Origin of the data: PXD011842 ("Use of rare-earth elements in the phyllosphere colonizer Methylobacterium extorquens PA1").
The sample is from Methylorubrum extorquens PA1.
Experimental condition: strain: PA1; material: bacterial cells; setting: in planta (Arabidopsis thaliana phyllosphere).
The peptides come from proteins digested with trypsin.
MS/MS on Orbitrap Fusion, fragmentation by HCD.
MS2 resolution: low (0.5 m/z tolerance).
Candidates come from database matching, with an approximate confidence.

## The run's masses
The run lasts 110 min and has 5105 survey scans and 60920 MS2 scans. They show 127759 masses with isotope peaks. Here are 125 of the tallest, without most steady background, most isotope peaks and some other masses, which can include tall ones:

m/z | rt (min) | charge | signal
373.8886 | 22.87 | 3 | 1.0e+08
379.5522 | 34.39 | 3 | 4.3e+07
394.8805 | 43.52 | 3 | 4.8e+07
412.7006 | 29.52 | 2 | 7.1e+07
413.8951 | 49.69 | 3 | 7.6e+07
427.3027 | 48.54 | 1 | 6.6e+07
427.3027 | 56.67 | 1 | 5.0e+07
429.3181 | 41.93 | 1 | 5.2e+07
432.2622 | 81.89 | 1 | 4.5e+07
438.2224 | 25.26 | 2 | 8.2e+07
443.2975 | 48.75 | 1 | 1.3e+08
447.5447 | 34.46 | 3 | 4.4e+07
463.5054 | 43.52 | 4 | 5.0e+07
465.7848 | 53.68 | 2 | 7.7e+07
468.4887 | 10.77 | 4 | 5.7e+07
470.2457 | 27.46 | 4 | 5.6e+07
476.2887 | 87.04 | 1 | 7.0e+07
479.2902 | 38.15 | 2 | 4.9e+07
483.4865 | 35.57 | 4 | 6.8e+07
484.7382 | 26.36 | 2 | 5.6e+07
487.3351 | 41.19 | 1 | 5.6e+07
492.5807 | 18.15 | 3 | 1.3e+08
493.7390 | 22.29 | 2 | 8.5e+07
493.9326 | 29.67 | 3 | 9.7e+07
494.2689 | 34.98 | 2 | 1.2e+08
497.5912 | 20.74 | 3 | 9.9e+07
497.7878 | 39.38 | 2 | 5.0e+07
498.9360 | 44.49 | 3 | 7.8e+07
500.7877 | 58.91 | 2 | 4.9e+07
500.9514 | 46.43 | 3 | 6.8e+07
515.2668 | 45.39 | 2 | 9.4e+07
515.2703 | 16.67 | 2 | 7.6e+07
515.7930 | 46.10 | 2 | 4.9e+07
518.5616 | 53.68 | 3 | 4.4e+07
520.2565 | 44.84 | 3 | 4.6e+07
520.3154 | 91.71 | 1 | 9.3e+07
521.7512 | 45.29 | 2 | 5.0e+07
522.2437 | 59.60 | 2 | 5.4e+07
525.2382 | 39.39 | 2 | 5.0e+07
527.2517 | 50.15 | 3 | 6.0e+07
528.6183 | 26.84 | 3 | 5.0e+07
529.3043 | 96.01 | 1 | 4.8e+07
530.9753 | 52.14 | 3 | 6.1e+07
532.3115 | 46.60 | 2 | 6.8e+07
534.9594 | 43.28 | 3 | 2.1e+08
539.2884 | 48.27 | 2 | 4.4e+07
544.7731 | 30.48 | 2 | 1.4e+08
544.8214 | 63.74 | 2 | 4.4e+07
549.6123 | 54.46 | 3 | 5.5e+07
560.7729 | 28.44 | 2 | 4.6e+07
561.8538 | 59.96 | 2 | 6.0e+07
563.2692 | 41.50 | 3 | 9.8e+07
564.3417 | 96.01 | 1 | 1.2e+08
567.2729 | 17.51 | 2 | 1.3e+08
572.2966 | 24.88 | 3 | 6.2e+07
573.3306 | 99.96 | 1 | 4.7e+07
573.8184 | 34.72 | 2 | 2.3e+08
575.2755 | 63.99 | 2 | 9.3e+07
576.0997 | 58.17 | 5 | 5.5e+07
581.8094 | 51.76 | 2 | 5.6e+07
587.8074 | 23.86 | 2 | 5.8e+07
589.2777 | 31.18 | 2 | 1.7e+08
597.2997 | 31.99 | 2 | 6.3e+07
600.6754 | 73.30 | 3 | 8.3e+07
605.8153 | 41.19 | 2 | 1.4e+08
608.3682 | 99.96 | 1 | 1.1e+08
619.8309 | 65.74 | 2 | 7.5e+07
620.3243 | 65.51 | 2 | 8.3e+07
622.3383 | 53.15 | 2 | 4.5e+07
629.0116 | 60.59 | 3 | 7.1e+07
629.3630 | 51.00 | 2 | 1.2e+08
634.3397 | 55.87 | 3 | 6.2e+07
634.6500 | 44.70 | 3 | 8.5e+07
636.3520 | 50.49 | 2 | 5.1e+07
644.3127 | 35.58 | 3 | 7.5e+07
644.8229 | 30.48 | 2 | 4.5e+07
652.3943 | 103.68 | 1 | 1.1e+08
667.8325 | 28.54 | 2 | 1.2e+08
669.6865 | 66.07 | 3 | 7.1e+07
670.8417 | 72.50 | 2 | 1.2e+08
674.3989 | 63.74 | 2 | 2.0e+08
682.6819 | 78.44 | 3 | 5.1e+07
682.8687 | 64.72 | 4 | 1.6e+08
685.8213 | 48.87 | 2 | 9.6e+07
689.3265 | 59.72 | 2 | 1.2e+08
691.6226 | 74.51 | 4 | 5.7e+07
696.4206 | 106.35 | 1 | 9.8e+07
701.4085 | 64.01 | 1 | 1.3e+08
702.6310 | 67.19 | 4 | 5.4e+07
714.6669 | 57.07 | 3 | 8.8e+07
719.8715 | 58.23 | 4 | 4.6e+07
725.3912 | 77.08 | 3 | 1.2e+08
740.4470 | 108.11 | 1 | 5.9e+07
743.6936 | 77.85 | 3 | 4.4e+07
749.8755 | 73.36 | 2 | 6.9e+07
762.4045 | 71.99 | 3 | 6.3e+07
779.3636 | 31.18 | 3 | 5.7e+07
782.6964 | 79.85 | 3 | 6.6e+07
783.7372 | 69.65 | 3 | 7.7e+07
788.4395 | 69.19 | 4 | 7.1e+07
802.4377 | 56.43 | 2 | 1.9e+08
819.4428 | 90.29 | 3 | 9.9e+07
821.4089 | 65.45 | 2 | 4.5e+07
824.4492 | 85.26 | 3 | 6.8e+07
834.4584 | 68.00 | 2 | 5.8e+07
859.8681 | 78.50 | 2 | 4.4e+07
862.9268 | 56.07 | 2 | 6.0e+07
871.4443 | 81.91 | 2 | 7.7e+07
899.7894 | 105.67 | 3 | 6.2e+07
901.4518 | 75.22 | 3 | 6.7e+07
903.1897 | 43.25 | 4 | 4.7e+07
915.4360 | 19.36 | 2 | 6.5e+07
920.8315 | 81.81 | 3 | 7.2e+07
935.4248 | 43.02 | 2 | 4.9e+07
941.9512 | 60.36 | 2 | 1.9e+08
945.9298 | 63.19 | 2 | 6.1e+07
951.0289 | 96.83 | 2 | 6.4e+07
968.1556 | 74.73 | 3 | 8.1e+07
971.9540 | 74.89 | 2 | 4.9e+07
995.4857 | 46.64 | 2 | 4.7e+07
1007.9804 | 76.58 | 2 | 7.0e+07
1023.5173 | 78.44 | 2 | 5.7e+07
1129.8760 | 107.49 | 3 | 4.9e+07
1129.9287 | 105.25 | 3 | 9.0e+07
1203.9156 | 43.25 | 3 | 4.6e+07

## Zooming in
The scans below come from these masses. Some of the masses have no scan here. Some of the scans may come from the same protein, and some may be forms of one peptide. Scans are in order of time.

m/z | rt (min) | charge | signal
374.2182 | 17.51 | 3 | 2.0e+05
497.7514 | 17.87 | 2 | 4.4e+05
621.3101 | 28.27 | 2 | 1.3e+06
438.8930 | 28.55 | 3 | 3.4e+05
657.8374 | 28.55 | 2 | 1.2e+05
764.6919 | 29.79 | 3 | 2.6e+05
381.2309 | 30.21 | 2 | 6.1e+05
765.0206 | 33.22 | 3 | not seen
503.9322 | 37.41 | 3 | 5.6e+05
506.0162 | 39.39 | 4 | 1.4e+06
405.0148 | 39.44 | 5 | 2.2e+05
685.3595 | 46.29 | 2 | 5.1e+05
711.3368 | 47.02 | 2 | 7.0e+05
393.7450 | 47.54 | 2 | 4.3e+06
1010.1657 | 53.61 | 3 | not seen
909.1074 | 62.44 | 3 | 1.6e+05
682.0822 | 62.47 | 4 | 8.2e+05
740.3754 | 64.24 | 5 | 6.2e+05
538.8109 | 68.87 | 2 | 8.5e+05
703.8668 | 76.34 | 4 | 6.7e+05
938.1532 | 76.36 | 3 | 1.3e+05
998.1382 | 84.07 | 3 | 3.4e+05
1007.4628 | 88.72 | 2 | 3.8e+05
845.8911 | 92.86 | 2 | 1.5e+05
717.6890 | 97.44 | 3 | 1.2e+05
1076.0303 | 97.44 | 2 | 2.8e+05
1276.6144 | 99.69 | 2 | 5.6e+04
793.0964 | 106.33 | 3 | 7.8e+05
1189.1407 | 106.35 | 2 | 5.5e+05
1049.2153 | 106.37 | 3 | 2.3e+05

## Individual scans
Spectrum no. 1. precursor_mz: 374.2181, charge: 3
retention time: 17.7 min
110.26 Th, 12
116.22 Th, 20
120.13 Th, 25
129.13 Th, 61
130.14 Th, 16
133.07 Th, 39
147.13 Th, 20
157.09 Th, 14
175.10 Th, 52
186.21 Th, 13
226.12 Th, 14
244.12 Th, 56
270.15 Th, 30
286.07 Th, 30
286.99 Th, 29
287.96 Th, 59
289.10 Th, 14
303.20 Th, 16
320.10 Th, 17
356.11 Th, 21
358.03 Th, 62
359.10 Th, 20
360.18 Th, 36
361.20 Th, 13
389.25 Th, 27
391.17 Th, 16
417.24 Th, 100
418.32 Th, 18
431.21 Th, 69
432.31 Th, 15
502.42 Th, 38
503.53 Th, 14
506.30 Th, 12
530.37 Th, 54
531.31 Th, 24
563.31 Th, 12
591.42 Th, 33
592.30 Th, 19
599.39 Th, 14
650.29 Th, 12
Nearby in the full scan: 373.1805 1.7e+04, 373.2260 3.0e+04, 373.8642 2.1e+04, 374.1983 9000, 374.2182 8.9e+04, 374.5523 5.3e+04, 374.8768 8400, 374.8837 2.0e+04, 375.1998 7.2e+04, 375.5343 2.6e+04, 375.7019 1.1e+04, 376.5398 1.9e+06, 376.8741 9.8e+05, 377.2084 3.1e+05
Match: RLFLC(cam)AGKR, 99%
Peaks accounted for:
- 175.10: y(1)
- 303.20: y(2)
- 360.18: y(3)
- 431.21: y(4)
- 591.42: y(5)
- 270.15: b(2)
- 417.24: b(3)
- 530.37: b(4)
- 157.09: y(1)-H2O
- 129.13: a(1)
- 389.25: a(3)
- 120.13: imm F
- 361.20: y(3) M+1
- 418.32: b(3) M+1
- 432.31: y(4) M+1
- 531.31: b(4) M+1

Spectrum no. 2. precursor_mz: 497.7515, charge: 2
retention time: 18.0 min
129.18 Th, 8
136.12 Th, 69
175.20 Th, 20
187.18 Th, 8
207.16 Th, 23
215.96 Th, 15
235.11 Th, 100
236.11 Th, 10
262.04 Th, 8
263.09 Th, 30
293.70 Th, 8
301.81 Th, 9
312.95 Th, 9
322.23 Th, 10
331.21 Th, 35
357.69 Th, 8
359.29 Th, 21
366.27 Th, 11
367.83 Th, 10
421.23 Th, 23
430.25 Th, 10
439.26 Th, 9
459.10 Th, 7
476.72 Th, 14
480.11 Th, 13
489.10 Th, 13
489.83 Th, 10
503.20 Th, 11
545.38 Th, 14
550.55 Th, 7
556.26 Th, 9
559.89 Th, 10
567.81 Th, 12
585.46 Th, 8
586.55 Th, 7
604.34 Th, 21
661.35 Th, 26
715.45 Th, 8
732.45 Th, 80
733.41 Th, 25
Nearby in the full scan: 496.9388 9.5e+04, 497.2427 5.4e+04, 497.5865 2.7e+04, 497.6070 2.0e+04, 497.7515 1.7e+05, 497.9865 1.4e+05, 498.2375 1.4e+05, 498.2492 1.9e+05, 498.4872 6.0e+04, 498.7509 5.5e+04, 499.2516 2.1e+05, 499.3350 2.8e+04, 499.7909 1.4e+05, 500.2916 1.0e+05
Match: VYAGTGDGVR, 99%
Peaks accounted for:
- 175.20: y(1)
- 331.21: y(3)
- 503.20: y(5)
- 604.34: y(6)
- 661.35: y(7)
- 732.45: y(8)
- 263.09: b(2)
- 293.70: y(6)-H2O^2
- 715.45: y(8)-NH3
- 357.69: y(8)-H2O^2
- 235.11: a(2)
- 489.10: p-H2O^2
- 136.12: imm Y
- 733.41: y(8) M+1

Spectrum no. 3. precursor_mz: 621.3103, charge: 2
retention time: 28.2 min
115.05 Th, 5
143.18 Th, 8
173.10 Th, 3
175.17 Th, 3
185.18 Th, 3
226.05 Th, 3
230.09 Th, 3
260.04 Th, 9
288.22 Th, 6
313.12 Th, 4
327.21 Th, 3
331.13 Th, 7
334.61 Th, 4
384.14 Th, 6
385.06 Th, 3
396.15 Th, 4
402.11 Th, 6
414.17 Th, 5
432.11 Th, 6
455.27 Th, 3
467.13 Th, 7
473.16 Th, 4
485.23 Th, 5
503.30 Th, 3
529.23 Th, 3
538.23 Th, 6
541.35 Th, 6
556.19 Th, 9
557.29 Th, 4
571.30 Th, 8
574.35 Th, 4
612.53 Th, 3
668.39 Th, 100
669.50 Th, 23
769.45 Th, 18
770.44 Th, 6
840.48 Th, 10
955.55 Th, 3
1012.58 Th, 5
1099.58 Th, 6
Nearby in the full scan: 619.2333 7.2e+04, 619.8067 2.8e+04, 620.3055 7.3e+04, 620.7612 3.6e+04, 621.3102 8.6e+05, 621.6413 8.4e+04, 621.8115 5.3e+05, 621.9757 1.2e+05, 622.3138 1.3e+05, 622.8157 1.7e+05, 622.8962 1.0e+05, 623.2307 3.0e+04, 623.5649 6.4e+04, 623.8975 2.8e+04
Match: AASGDATPGPELR, 99%
Peaks accounted for:
- 175.17: y(1)
- 288.22: y(2)
- 571.30: y(5)
- 668.39: y(6)
- 334.61: y(6)^2
- 769.45: y(7)
- 840.48: y(8)
- 955.55: y(9)
- 1012.58: y(10)
- 1099.58: y(11)
- 143.18: b(2)
- 230.09: b(3)
- 402.11: b(5)
- 473.16: b(6)
- 574.35: b(7)
- 384.14: b(5)-H2O
- 455.27: b(6)-H2O
- 556.19: b(7)-H2O
- 115.05: a(2)
- 669.50: y(6) M+1
- 770.44: y(7) M+1

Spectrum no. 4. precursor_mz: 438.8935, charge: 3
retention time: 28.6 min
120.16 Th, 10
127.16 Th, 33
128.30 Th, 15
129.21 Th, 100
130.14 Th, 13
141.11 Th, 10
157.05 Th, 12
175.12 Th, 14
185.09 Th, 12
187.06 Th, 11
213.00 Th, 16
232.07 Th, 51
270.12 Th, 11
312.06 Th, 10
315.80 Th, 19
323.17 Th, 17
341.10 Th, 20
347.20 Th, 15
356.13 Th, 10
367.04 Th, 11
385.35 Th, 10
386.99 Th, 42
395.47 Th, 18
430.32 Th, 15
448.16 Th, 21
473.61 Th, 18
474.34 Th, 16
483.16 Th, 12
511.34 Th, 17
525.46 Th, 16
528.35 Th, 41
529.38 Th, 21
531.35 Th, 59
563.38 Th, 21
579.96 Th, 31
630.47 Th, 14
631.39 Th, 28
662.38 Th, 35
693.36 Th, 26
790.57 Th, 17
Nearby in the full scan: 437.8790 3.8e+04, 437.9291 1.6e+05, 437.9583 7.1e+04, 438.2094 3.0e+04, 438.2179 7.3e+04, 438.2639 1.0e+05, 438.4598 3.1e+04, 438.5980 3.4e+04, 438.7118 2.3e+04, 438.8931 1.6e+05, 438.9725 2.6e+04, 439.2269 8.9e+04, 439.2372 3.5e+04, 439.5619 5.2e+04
Match: GVPDGVKVDTDGR, 99%
Peaks accounted for:
- 175.12: y(1)
- 232.07: y(2)
- 347.20: y(3)
- 448.16: y(4)
- 563.38: y(5)
- 662.38: y(6)
- 790.57: y(7)
- 531.35: y(10)^2
- 579.96: y(11)^2
- 525.46: b(6)
- 430.32: y(4)-H2O
- 129.21: a(2)
- 157.05: b(2) or y(1)-H2O
- 386.99: y(11)^3 or y(7)-H2O^2

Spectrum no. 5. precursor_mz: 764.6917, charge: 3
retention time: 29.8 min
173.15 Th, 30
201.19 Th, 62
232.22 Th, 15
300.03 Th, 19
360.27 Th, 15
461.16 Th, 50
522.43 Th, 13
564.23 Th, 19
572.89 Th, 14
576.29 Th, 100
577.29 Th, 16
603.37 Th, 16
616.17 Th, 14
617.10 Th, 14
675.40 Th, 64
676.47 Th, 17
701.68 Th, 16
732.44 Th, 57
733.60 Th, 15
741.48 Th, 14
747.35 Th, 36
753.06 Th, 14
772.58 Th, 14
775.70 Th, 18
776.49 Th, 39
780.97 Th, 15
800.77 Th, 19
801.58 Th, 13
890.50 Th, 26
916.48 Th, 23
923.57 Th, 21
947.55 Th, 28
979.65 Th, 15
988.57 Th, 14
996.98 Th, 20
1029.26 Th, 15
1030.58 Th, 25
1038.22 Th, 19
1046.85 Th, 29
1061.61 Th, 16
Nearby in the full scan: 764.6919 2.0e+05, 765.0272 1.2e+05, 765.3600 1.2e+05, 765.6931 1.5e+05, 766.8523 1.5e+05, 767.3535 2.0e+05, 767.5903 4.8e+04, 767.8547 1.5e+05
Match: AEVFREPSNNSNGNTVDTQGR, 99%
Peaks accounted for:
- 232.22: y(2)
- 360.27: y(3)
- 461.16: y(4)
- 576.29: y(5)
- 675.40: y(6)
- 776.49: y(7)
- 890.50: y(8)
- 947.55: y(9)
- 1061.61: y(10)
- 780.97: y(15)^2
- 923.57: y(17)^2
- 996.98: y(18)^2
- 1046.85: y(19)^2
- 201.19: b(2)
- 603.37: b(5)
- 1030.58: b(9)
- 572.89: b(10)^2
- 522.43: y(10)-H2O^2
- 173.15: a(2)
- 616.17: y(17)^3 or b(11)^2
- 732.44: b(6) or y(14)^2
- 916.48: b(8) or b(17)^2
- 577.29: y(5) M+1
- 676.47: y(6) M+1

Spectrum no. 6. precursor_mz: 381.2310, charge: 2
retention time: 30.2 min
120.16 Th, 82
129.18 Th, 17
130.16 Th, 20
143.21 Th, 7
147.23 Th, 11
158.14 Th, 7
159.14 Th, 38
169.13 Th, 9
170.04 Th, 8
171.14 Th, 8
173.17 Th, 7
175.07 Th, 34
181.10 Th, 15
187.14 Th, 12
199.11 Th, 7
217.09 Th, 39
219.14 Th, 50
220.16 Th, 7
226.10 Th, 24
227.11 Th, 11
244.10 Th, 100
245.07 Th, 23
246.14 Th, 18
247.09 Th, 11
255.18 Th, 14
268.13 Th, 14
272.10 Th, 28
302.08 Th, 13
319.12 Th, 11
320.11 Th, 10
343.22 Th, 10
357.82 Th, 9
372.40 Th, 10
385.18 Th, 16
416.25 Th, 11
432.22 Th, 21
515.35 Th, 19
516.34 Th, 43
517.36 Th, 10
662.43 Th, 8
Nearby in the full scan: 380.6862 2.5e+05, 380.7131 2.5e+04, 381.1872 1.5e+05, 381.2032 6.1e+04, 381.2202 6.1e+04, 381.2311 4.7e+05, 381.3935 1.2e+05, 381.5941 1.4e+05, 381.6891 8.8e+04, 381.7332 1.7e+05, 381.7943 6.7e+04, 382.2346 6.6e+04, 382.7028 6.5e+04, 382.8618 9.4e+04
Match: VFATVPK, 85%
Peaks accounted for:
- 147.23: y(1)
- 244.10: y(2)
- 343.22: y(3)
- 515.35: y(5)
- 662.43: y(6)
- 129.18: y(1)-H2O
- 130.16: y(1)-NH3
- 226.10: y(2)-H2O
- 219.14: a(2)
- 372.40: p-H2O^2
- 120.16: imm F

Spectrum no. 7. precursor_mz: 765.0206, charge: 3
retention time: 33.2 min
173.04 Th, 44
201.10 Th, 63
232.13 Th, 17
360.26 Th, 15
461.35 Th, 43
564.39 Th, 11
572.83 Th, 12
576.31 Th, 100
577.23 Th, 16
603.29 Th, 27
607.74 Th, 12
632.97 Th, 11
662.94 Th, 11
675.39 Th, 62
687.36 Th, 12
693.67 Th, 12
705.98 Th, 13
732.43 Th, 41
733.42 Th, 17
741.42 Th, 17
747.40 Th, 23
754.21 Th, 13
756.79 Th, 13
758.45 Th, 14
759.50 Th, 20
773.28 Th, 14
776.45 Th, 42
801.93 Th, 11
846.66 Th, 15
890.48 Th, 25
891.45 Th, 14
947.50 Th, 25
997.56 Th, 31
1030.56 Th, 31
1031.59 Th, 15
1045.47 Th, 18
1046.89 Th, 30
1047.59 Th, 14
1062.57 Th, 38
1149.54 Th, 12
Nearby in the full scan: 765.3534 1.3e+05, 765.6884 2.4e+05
Compared with scan 5, this peptide measures about 0.99 Da heavier. Recurring here: that scan's y(3), y(4), y(5), y(6), y(7), y(8), y(9) and y(19)^2.
Match: AEVFREPSNNSN(deam)GNTVDTQGR, 95%
Peaks accounted for:
- 232.13: y(2)
- 360.26: y(3)
- 461.35: y(4)
- 576.31: y(5)
- 675.39: y(6)
- 776.45: y(7)
- 890.48: y(8)
- 947.50: y(9)
- 1062.57: y(10)
- 1149.54: y(11)
- 997.56: y(18)^2
- 1046.89: y(19)^2
- 741.42: y(20)^3
- 201.10: b(2)
- 603.29: b(5)
- 732.43: b(6)
- 1030.56: b(9)
- 572.83: b(10)^2
- 758.45: y(7)-H2O
- 1045.47: y(10)-NH3
- 173.04: a(2)
- 577.23: y(5) M+1
- 733.42: b(6) M+1
- 891.45: y(8) M+1

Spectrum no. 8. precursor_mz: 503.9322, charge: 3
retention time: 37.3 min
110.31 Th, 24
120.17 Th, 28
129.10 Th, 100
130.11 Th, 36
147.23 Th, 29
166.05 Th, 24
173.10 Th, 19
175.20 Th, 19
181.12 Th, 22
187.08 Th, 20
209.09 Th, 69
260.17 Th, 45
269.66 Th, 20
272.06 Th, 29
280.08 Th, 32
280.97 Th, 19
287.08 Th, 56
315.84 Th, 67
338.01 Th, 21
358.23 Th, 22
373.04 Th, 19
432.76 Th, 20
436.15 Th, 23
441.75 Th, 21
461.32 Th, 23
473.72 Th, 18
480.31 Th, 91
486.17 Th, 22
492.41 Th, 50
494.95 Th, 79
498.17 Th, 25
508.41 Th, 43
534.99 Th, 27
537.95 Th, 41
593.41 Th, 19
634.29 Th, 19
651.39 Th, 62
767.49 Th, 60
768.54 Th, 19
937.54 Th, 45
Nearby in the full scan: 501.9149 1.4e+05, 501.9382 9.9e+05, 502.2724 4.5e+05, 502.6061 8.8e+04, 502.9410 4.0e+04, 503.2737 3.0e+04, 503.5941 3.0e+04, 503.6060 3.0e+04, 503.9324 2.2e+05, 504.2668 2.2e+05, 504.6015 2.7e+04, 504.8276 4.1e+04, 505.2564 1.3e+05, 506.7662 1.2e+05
Match: AHGGIHGLSSFGELK, 99%
Peaks accounted for:
- 147.23: y(1)
- 260.17: y(2)
- 593.41: y(5)
- 767.49: y(7)
- 937.54: y(9)
- 537.95: y(10)^2
- 651.39: y(13)^2
- 480.31: y(14)^3
- 209.09: b(2)
- 436.15: b(5)
- 287.08: b(6)^2
- 315.84: b(7)^2
- 129.10: y(1)-H2O
- 181.12: a(2)
- 498.17: p-H2O^3
- 110.31: imm H
- 120.17: imm F
- 768.54: y(7) M+1

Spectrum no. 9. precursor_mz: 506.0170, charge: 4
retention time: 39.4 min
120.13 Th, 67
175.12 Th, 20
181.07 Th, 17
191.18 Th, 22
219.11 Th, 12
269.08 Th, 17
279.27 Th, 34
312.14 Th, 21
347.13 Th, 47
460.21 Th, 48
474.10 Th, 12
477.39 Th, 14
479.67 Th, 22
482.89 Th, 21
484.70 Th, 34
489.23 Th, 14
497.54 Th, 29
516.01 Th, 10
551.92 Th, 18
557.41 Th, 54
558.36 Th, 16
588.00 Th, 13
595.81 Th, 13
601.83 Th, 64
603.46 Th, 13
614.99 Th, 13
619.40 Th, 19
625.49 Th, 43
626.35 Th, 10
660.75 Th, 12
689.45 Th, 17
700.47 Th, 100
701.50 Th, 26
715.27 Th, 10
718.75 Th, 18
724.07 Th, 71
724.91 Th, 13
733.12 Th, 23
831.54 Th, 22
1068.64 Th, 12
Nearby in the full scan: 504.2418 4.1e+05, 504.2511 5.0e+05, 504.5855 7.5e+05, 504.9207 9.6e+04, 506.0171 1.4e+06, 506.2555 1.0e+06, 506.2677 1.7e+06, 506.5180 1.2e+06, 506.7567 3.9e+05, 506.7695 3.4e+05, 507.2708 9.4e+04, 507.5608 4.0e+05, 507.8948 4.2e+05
Match: FALRPQAHFHDGSPLTAR, 99%
Peaks accounted for:
- 175.12: y(1)
- 347.13: y(3)
- 460.21: y(4)
- 557.41: y(5)
- 279.27: y(5)^2
- 477.39: y(9)^2
- 619.40: y(11)^2
- 718.75: y(13)^2
- 479.67: y(13)^3
- 601.83: y(16)^3
- 625.49: y(17)^3
- 219.11: b(2)
- 1068.64: b(9)
- 603.46: b(10)^2
- 660.75: b(11)^2
- 689.45: b(12)^2
- 733.12: b(13)^2
- 489.23: b(13)^3
- 724.07: b(13)-H2O^2
- 191.18: a(2)
- 120.13: imm F
- 558.36: y(5) M+1

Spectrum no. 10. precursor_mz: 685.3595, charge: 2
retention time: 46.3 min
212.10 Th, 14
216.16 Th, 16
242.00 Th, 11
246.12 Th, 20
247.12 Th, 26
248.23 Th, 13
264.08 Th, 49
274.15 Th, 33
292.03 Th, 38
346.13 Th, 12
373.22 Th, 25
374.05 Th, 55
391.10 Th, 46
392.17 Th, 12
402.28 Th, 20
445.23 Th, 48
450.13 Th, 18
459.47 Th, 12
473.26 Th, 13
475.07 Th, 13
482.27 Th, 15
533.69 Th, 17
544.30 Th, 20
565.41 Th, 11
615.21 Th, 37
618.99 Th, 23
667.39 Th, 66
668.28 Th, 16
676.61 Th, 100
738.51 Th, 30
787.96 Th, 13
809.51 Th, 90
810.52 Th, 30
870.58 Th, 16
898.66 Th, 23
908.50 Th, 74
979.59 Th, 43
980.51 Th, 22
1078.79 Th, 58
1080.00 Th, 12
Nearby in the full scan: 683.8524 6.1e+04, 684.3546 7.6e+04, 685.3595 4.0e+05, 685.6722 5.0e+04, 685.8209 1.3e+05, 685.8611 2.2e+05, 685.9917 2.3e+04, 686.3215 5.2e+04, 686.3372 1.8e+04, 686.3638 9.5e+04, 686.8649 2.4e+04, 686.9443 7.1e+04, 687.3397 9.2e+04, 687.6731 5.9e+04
Match: QYVAVAAGGASFTK, 99%
Peaks accounted for:
- 482.27: y(4)
- 667.39: y(7)
- 738.51: y(8)
- 809.51: y(9)
- 908.50: y(10)
- 979.59: y(11)
- 1078.79: y(12)
- 292.03: b(2)
- 391.10: b(3)
- 274.15: b(2)-H2O
- 373.22: b(3)-H2O
- 445.23: b(4)-NH3
- 544.30: b(5)-NH3
- 870.58: b(10)-H2O
- 264.08: a(2)
- 676.61: p-H2O^2
- 392.17: b(3) M+1
- 668.28: y(7) M+1
- 810.52: y(9) M+1
- 980.51: y(11) M+1

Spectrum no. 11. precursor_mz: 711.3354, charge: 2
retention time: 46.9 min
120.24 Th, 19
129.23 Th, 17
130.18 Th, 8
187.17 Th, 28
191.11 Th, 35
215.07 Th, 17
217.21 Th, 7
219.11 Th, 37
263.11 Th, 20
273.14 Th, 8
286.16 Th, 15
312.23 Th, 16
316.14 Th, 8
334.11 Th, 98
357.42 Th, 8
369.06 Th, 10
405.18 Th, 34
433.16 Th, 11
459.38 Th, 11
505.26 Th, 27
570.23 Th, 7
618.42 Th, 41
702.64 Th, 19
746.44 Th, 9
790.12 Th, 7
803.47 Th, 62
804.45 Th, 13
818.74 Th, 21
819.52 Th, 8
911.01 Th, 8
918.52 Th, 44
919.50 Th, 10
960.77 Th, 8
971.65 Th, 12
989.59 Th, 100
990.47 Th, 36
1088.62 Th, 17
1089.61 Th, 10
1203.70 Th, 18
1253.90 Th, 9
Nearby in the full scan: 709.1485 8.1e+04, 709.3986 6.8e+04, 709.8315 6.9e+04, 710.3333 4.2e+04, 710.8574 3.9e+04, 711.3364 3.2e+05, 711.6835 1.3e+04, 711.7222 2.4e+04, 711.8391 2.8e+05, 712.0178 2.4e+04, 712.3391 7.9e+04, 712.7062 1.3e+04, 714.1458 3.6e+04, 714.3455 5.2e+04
Match: AFDVADGQLSNER, 99%
Peaks accounted for:
- 505.26: y(4)
- 618.42: y(5)
- 746.44: y(6)
- 803.47: y(7)
- 918.52: y(8)
- 989.59: y(9)
- 1088.62: y(10)
- 1203.70: y(11)
- 219.11: b(2)
- 334.11: b(3)
- 433.16: b(4)
- 804.45: b(8)
- 286.16: y(2)-H2O
- 316.14: b(3)-H2O
- 191.11: a(2)
- 702.64: p-H2O^2
- 120.24: imm F
- 919.50: y(8) M+1
- 990.47: y(9) M+1
- 1089.61: y(10) M+1

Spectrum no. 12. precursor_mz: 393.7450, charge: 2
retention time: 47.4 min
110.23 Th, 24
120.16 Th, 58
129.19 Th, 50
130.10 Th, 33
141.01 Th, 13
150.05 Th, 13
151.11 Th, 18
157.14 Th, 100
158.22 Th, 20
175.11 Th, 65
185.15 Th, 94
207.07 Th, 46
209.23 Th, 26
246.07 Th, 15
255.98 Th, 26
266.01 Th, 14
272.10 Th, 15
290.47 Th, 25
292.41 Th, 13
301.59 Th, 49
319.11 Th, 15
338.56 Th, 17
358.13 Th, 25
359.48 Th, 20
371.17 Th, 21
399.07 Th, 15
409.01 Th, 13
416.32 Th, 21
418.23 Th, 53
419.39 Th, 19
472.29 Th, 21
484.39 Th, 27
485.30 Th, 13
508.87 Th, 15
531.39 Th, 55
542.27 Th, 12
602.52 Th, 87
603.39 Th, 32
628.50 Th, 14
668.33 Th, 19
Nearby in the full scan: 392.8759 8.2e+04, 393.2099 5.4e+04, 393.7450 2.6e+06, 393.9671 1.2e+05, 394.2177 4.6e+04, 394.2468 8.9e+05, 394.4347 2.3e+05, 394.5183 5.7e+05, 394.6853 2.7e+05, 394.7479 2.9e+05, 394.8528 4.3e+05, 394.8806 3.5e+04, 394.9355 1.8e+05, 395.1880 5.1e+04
Match: ALDAIKR, 60%; alternatively AIATALAR, 10%
Peaks accounted for (best match):
- 175.11: y(1)
- 416.32: y(3)
- 602.52: y(5)
- 301.59: y(5)^2
- 185.15: b(2)
- 371.17: b(4)
- 484.39: b(5)
- 272.10: a(3)
- 157.14: a(2) or y(1)-H2O
- 603.39: y(5) M+1

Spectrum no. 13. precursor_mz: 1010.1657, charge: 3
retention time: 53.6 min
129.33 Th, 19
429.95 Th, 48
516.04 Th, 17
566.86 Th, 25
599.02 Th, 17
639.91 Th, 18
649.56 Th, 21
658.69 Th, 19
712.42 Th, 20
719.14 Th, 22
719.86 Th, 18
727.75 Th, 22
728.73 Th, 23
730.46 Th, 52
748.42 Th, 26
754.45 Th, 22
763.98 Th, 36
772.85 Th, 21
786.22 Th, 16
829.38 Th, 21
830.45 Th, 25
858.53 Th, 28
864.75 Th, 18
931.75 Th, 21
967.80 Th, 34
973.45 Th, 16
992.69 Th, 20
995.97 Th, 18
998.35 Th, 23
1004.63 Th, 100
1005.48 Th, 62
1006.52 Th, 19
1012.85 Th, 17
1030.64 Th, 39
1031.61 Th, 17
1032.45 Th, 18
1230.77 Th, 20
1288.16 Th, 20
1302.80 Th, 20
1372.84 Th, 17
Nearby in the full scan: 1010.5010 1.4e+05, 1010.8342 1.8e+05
Match: EAVRPEEGESETASALAASLGDKPVQGSSR, 60%
Peaks accounted for:
- 730.46: y(7)
- 858.53: y(8)
- 429.95: y(8)^2
- 1030.64: y(10)
- 516.04: y(10)^2
- 1230.77: y(12)
- 1372.84: y(14)
- 829.38: b(16)^2
- 864.75: b(17)^2
- 712.42: y(7)-H2O
- 973.45: y(9) or y(20)^2
- 1004.63: p-H2O^3
- 1031.61: y(10) M+1

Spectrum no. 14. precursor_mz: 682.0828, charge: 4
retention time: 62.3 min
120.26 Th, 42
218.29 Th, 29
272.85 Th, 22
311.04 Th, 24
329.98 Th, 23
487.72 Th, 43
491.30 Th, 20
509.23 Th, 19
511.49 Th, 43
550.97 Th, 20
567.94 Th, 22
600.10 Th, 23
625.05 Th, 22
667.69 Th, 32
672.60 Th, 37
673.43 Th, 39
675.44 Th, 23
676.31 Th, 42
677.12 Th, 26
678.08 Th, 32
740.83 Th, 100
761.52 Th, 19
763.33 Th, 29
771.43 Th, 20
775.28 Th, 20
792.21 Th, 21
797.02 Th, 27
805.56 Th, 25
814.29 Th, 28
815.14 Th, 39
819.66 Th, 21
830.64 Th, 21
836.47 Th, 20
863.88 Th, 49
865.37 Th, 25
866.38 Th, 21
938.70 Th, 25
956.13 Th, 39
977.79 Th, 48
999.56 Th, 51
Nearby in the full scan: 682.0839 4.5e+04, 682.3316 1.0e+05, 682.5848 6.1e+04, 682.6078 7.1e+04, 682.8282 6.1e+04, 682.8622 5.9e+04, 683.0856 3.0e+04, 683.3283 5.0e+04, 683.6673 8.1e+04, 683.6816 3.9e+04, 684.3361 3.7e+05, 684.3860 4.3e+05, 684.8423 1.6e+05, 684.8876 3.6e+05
Match: LSGGTLATAGGLVFSGEEDGHLDAHDAK, 90%
Peaks accounted for:
- 218.29: y(2)
- 740.83: y(14)^2
- 814.29: y(15)^2
- 863.88: y(16)^2
- 977.79: y(19)^2
- 600.10: b(7)
- 999.56: b(12)
- 805.56: y(15)-H2O^2
- 120.26: imm F

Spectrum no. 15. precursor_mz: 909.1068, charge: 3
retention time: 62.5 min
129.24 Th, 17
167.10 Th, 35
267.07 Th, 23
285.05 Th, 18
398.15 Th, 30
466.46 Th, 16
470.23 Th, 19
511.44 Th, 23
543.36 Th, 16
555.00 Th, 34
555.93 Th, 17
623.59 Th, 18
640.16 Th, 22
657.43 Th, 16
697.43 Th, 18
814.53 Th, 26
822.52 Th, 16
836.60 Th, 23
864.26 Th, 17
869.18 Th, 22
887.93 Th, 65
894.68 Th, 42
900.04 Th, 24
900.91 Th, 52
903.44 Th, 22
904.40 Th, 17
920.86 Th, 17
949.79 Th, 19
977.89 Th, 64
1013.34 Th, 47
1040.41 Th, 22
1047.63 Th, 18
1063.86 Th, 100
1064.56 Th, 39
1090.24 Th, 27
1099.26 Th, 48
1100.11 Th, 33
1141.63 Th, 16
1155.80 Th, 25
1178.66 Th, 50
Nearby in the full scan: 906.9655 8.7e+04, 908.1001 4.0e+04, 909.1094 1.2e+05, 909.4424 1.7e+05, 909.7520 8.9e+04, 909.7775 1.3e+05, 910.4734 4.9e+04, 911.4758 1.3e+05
The same neutral mass as scan 14, in a different charge state and at about the same time. Recurring here: scan 14's y(15)^2, y(16)^2 and y(19)^2.
Match: LSGGTLATAGGLVFSGEEDGHLDAHDAK, 90%
Peaks accounted for:
- 167.10: y(3)^2
- 470.23: y(4)
- 697.43: y(13)^2
- 814.53: y(15)^2
- 543.36: y(15)^3
- 864.26: y(16)^2
- 920.86: y(17)^2
- 977.89: y(19)^2
- 1013.34: y(20)^2
- 1063.86: y(21)^2
- 1099.26: y(22)^2
- 1155.80: y(23)^2
- 623.59: b(14)^2
- 1090.24: y(22)-H2O^2
- 398.15: b(5)-H2O
- 903.44: p-H2O^3

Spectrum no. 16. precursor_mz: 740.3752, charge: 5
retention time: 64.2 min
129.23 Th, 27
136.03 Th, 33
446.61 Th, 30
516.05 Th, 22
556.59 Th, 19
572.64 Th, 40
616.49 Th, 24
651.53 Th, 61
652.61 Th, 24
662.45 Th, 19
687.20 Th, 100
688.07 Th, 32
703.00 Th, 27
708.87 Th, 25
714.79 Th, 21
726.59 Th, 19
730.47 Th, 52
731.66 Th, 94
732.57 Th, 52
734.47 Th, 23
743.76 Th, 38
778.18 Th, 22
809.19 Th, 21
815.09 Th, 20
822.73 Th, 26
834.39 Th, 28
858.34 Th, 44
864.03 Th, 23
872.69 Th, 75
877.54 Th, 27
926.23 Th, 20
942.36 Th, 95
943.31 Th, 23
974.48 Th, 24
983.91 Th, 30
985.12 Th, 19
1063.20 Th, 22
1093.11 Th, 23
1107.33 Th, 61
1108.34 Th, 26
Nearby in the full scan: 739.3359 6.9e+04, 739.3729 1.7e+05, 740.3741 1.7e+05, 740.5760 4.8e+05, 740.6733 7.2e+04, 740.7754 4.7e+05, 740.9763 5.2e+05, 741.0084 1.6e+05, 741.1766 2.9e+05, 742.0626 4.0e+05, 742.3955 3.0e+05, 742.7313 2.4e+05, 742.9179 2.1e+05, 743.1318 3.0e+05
Match: LVWDREAVRPEEGESETASALAASLGDKPVQGSSR, 90%
Peaks accounted for:
- 730.47: y(7)
- 516.05: y(10)^2
- 651.53: y(13)^2
- 687.20: y(14)^2
- 743.76: y(15)^2
- 822.73: y(17)^2
- 834.39: b(14)^2
- 877.54: b(15)^2
- 942.36: b(16)^2
- 714.79: b(19)^3
- 1107.33: b(20)^2
- 572.64: y(18)^3 or y(11)^2
- 858.34: y(8) or y(18)^2

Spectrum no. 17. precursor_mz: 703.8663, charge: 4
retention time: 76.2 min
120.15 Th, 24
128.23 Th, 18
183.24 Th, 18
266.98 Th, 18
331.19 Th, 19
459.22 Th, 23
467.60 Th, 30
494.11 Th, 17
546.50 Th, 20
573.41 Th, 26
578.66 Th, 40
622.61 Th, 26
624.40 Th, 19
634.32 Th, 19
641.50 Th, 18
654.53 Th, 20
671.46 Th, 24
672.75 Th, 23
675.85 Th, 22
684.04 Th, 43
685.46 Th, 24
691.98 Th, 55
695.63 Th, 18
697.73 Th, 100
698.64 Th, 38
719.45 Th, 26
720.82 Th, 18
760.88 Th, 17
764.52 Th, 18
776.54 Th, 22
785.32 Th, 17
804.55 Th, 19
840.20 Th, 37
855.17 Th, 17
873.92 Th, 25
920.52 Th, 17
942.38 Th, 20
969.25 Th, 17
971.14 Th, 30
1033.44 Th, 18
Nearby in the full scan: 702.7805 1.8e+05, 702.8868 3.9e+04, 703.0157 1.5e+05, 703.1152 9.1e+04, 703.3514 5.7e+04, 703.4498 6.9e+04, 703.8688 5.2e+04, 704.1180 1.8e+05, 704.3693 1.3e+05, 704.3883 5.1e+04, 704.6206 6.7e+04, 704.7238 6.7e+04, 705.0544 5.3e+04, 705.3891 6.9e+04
Match: FFEGRDFEAQTLKPLLGSGPYQVGR, 90%
Peaks accounted for:
- 331.19: y(3)
- 459.22: y(4)
- 719.45: y(6)
- 776.54: y(7)
- 920.52: y(9)
- 1033.44: y(10)
- 840.20: y(23)^3
- 622.61: y(12)^2 or y(5)
- 120.15: imm F

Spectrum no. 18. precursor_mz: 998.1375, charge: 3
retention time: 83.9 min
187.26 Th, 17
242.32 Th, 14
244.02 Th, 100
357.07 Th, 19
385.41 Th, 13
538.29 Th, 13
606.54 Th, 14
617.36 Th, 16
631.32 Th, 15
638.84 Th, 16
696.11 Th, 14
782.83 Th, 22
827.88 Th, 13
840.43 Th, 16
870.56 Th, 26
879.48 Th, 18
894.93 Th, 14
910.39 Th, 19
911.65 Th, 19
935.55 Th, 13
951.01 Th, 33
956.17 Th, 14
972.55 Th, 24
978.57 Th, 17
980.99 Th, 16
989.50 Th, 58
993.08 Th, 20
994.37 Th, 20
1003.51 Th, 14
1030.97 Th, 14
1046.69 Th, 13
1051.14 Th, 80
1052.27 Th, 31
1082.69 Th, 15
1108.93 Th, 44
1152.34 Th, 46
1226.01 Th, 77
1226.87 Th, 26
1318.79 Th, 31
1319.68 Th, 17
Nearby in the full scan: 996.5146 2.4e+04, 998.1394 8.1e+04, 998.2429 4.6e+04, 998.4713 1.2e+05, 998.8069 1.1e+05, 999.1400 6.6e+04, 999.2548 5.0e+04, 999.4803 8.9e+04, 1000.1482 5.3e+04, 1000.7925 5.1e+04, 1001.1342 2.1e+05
Match: DGAIWFSDPTYGIDQAEEGVPRPSEQK, 90%
Peaks accounted for:
- 870.56: y(16)^2
- 1051.14: y(19)^2
- 1108.93: y(20)^2
- 1152.34: y(21)^2
- 1226.01: y(22)^2
- 1318.79: y(23)^2
- 879.48: y(23)^3
- 244.02: b(3)
- 357.07: b(4)
- 989.50: b(9) or b(18)-H2O^2

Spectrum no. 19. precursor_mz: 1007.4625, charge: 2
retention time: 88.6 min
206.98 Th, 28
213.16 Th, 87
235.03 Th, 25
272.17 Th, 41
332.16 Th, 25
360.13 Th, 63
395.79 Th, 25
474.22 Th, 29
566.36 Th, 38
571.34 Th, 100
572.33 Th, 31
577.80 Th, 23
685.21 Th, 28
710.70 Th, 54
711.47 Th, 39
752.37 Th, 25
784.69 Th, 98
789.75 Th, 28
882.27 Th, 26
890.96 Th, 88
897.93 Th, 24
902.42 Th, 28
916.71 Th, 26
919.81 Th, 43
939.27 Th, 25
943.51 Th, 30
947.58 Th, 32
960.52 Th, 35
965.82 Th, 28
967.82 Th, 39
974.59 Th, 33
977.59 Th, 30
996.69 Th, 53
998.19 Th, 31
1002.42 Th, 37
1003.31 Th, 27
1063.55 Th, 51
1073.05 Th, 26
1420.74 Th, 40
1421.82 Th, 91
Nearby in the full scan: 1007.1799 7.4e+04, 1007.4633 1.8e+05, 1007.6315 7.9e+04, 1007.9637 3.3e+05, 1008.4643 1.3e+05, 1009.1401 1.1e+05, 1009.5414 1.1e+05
Match: YAPDFPNFDYVNPMAPR, 99%
Peaks accounted for:
- 272.17: y(2)
- 474.22: y(4)
- 571.34: y(5)
- 685.21: y(6)
- 947.58: y(8)
- 1420.74: y(12)
- 235.03: b(2)
- 332.16: b(3)
- 206.98: a(2)
- 784.69: y(13)^2 or y(7)
- 998.19: p-H2O^2
- 572.33: y(5) M+1

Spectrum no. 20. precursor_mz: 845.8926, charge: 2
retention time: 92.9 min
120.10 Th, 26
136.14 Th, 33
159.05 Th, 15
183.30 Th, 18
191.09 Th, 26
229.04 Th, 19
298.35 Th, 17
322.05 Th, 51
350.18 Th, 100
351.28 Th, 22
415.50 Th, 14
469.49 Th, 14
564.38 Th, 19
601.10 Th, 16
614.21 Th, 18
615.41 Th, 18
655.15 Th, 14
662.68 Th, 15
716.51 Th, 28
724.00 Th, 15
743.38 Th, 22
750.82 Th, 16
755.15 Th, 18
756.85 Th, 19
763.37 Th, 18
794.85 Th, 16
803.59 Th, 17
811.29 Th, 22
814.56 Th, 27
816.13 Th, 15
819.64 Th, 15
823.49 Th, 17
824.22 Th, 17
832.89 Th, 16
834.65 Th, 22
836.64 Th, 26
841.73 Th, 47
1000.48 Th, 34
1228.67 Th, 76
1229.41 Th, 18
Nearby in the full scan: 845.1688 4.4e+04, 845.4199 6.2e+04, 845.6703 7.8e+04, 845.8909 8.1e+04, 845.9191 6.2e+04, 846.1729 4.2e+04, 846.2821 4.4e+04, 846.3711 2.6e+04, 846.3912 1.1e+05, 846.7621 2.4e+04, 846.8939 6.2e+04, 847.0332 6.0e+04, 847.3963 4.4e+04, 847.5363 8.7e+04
Match: YWIPMWYSPEYR, 90%
Peaks accounted for:
- 564.38: y(4)
- 814.56: y(6)
- 1000.48: y(7)
- 1228.67: y(9)
- 350.18: b(2)
- 322.05: a(2)
- 159.05: imm W
- 351.28: b(2) M+1

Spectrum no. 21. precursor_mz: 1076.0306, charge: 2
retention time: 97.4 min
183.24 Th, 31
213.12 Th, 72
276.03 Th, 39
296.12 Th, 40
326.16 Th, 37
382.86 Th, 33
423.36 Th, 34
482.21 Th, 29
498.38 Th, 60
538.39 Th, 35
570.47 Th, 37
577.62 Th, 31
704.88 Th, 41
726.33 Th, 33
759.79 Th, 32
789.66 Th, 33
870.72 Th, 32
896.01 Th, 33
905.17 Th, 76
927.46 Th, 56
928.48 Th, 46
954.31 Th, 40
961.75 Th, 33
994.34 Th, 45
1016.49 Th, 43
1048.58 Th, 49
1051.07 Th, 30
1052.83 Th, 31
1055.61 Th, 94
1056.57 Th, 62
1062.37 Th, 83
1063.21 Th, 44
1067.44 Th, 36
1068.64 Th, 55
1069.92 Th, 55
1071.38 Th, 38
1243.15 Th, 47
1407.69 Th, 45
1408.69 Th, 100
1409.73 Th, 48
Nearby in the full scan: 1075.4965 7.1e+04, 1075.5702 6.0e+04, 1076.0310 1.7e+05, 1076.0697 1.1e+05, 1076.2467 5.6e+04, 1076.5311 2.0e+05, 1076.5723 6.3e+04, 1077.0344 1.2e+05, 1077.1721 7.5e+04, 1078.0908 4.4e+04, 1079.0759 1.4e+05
Match: ETLPDTSPAAIQGWFFNTR, 90%
Peaks accounted for:
- 276.03: y(2)
- 927.46: y(7)
- 1055.61: y(8)
- 1407.69: y(12)
- 213.12: b(2)-H2O
- 326.16: b(3)-H2O
- 726.33: b(7)-H2O
- 1067.44: p-H2O^2
- 1056.57: y(8) M+1

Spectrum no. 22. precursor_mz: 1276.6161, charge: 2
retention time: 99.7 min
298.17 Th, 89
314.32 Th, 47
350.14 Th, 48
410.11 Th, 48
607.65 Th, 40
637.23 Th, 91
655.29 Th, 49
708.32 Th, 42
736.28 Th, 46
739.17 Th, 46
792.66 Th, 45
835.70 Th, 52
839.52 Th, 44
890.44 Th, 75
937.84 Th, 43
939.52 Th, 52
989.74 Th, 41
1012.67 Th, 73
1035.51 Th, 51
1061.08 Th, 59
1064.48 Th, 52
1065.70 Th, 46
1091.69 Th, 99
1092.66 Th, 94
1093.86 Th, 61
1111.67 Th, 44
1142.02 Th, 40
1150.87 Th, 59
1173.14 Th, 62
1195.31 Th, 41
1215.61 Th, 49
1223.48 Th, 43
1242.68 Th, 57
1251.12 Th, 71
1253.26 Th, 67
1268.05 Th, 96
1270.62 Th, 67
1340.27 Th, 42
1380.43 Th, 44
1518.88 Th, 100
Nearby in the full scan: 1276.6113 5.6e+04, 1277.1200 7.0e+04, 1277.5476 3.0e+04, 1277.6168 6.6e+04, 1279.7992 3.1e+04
Match: VTDYWAADLPVMVGQNNFDQLR, 60%
Peaks accounted for:
- 792.66: y(6)
- 1091.69: y(9)
- 736.28: b(6)
- 1035.51: b(9)
- 1518.88: b(14)
- 298.17: b(3)-H2O
- 1268.05: p-H2O^2

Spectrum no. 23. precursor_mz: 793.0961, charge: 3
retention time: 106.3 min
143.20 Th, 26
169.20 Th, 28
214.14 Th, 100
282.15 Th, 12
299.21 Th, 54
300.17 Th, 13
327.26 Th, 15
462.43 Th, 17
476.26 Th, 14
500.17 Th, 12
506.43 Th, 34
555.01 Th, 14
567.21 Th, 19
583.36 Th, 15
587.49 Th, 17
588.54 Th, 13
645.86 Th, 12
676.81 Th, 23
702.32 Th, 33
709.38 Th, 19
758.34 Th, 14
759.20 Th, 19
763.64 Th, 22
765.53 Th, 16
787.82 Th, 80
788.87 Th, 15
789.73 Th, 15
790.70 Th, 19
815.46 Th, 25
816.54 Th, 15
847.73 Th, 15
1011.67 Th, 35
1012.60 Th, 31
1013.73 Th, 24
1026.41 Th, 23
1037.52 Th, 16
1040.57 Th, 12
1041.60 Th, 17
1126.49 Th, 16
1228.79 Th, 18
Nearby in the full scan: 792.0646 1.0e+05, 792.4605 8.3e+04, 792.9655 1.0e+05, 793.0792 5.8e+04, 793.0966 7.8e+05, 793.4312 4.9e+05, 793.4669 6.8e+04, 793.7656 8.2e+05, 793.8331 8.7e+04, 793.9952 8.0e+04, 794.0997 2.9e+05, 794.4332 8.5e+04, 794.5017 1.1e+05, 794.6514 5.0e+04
Match: AAAIPGSNNLAGITDPVIDALLDR, 90%
Peaks accounted for:
- 587.49: y(5)
- 702.32: y(6)
- 815.46: y(7)
- 1011.67: y(9)
- 506.43: y(9)^2
- 1126.49: y(10)
- 1026.41: y(20)^2
- 143.20: b(2)
- 214.14: b(3)
- 327.26: b(4)
- 1037.52: b(12)
- 299.21: a(4)
- 816.54: y(7) M+1

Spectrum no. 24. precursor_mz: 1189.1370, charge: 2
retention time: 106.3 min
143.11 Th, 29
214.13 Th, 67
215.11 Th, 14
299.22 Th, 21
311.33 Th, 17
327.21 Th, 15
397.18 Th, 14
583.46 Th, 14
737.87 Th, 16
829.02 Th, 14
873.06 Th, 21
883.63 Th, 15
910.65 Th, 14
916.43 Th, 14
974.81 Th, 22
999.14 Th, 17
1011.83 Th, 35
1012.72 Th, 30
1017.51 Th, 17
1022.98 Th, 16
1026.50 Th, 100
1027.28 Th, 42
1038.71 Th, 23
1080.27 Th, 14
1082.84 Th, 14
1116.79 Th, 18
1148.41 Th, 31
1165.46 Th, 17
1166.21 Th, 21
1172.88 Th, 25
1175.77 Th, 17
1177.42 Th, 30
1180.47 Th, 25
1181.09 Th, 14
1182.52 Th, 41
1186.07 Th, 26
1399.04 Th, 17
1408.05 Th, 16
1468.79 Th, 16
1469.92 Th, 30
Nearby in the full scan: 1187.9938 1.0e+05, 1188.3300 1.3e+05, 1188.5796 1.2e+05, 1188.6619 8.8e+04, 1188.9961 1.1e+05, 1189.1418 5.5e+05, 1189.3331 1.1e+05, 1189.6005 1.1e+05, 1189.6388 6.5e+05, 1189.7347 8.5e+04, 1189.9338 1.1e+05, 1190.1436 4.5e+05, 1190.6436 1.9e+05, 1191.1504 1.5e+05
Same neutral mass as scan 23, at another charge and at about the same time. Shared peaks include scan 23's b(2), b(3), b(4), y(9) and y(20)^2.
Match: AAAIPGSNNLAGITDPVIDALLDR, 60%
Peaks accounted for:
- 1011.83: y(9)
- 1468.79: y(14)
- 1026.50: y(20)^2
- 1082.84: y(21)^2
- 143.11: b(2)
- 214.13: b(3)
- 327.21: b(4)
- 299.22: a(4)
- 1180.47: p-H2O^2

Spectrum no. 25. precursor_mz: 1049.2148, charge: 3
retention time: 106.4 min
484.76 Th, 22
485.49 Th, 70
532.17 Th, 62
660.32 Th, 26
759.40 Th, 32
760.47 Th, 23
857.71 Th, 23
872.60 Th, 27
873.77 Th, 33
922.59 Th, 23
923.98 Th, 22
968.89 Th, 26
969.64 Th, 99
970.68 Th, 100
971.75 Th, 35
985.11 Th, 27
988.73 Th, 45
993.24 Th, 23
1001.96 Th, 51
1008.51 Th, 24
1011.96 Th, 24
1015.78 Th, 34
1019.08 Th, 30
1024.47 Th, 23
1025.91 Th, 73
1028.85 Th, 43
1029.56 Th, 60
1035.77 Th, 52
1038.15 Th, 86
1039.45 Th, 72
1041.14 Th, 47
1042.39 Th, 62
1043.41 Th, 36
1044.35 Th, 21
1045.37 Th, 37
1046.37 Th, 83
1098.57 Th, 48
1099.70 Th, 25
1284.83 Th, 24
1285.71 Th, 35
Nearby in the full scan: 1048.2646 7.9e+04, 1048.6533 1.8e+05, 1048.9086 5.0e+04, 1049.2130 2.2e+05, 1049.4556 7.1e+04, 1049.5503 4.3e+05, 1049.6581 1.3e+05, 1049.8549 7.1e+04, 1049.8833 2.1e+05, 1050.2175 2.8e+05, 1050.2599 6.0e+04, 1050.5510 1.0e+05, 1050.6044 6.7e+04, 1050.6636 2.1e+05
Match: LPSGKPIEFEFLDSDSVWEPIVQPFIR, 90%
Peaks accounted for:
- 532.17: y(4)
- 660.32: y(5)
- 759.40: y(6)
- 872.60: y(7)
- 969.64: y(8)
- 1284.83: y(10)
- 922.59: b(17)-H2O^2
- 485.49: b(9)^2 or y(8)^2
- 1024.47: y(17)^2 or b(18)^2
- 1098.57: y(9) or b(10)

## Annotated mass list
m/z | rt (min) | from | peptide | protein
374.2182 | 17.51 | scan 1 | RLFLC(cam)AGKR | Gluconolactonase (B7KY47)
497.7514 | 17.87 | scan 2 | VYAGTGDGVR | Gluconolactonase (B7KY47)
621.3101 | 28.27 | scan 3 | AASGDATPGPELR | ABC transporter substrate-binding protein (A0AAX3WG59)
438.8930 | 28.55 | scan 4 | GVPDGVKVDTDGR | Gluconolactonase (B7KY47)
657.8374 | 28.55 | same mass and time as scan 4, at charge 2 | GVPDGVKVDTDGR | Gluconolactonase (B7KY47)
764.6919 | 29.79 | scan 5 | AEVFREPSNNSNGNTVDTQGR | Gluconolactonase (B7KY47)
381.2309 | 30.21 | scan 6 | VFATVPK | Gluconolactonase (B7KY47)
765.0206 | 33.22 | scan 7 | AEVFREPSNNSN(deam)GNTVDTQGR | Gluconolactonase (B7KY47)
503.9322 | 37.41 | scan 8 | AHGGIHGLSSFGELK | a variant or close relative of ABC transporter substrate-binding protein (A0AAX3WG59)
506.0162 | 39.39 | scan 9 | FALRPQAHFHDGSPLTAR | ABC transporter substrate-binding protein (A0AAX3WG59)
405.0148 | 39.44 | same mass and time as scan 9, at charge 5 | FALRPQAHFHDGSPLTAR | ABC transporter substrate-binding protein (A0AAX3WG59)
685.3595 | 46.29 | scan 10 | QYVAVAAGGASFTK | Putative periplasmique quinoprotein alcohol dehydrogenase (A0A2N9AJP3)
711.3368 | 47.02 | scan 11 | AFDVADGQLSNER | Gluconolactonase (B7KY47)
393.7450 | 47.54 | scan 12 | ALDAIKR (uncertain) | -
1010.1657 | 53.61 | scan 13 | EAVRPEEGESETASALAASLGDKPVQGSSR (uncertain) | Putative periplasmique quinoprotein alcohol dehydrogenase (A0A2N9AJP3), if the peptide is right
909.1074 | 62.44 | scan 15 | LSGGTLATAGGLVFSGEEDGHLDAHDAK | Putative periplasmique quinoprotein alcohol dehydrogenase (A0A2N9AJP3)
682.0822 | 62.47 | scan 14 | LSGGTLATAGGLVFSGEEDGHLDAHDAK | Putative periplasmique quinoprotein alcohol dehydrogenase (A0A2N9AJP3)
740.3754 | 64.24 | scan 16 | LVWDREAVRPEEGESETASALAASLGDKPVQGSSR | Putative periplasmique quinoprotein alcohol dehydrogenase (A0A2N9AJP3)
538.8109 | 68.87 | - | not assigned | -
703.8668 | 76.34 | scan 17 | FFEGRDFEAQTLKPLLGSGPYQVGR | ABC transporter substrate-binding protein (A0AAX3WG59)
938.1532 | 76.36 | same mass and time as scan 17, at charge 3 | FFEGRDFEAQTLKPLLGSGPYQVGR | ABC transporter substrate-binding protein (A0AAX3WG59)
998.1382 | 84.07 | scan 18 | DGAIWFSDPTYGIDQAEEGVPRPSEQK | Gluconolactonase (B7KY47)
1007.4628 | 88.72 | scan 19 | YAPDFPNFDYVNPMAPR | ABC transporter substrate-binding protein (A0AAX3WG59)
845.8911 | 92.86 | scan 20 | YWIPMWYSPEYR | ABC transporter substrate-binding protein (A0AAX3WG59)
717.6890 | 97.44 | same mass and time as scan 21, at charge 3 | ETLPDTSPAAIQGWFFNTR | ABC transporter substrate-binding protein (A0AAX3WG59)
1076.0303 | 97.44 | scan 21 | ETLPDTSPAAIQGWFFNTR | ABC transporter substrate-binding protein (A0AAX3WG59)
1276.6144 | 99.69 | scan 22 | VTDYWAADLPVMVGQNNFDQLR (uncertain) | ABC transporter substrate-binding protein (A0AAX3WG59), if the peptide is right
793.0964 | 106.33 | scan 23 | AAAIPGSNNLAGITDPVIDALLDR | ABC transporter substrate-binding protein (A0AAX3WG59)
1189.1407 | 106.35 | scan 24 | AAAIPGSNNLAGITDPVIDALLDR (uncertain) | ABC transporter substrate-binding protein (A0AAX3WG59), if the peptide is right
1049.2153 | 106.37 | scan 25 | LPSGKPIEFEFLDSDSVWEPIVQPFIR | ABC transporter substrate-binding protein (A0AAX3WG59)

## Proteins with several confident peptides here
- Scans 1, 2, 4, 5, 6, 7, 11 and 18: 7 peptides of Gluconolactonase (Mchl_0623, B7KY47, Methylorubrum extorquens). These scans cover residues 87-107, 150-176, 228-270 and 300-308 of its 328 residues.
- Scans 3, 8, 9, 17, 19, 20, 21, 23 and 25: 9 peptides of ABC transporter substrate-binding protein (KEC54_01465, A0AAX3WG59, Methylorubrum extorquens) or of its close relatives. Scans 22 and 24 may belong here too.
- Scans 10, 14, 15 and 16: 3 peptides of Putative periplasmique quinoprotein alcohol dehydrogenase (TK0001_0788, A0A2N9AJP3, Methylorubrum extorquens). These scans cover residues 169-203, 528-555 and 582-595 of its 612 residues. Scan 13 may belong here too.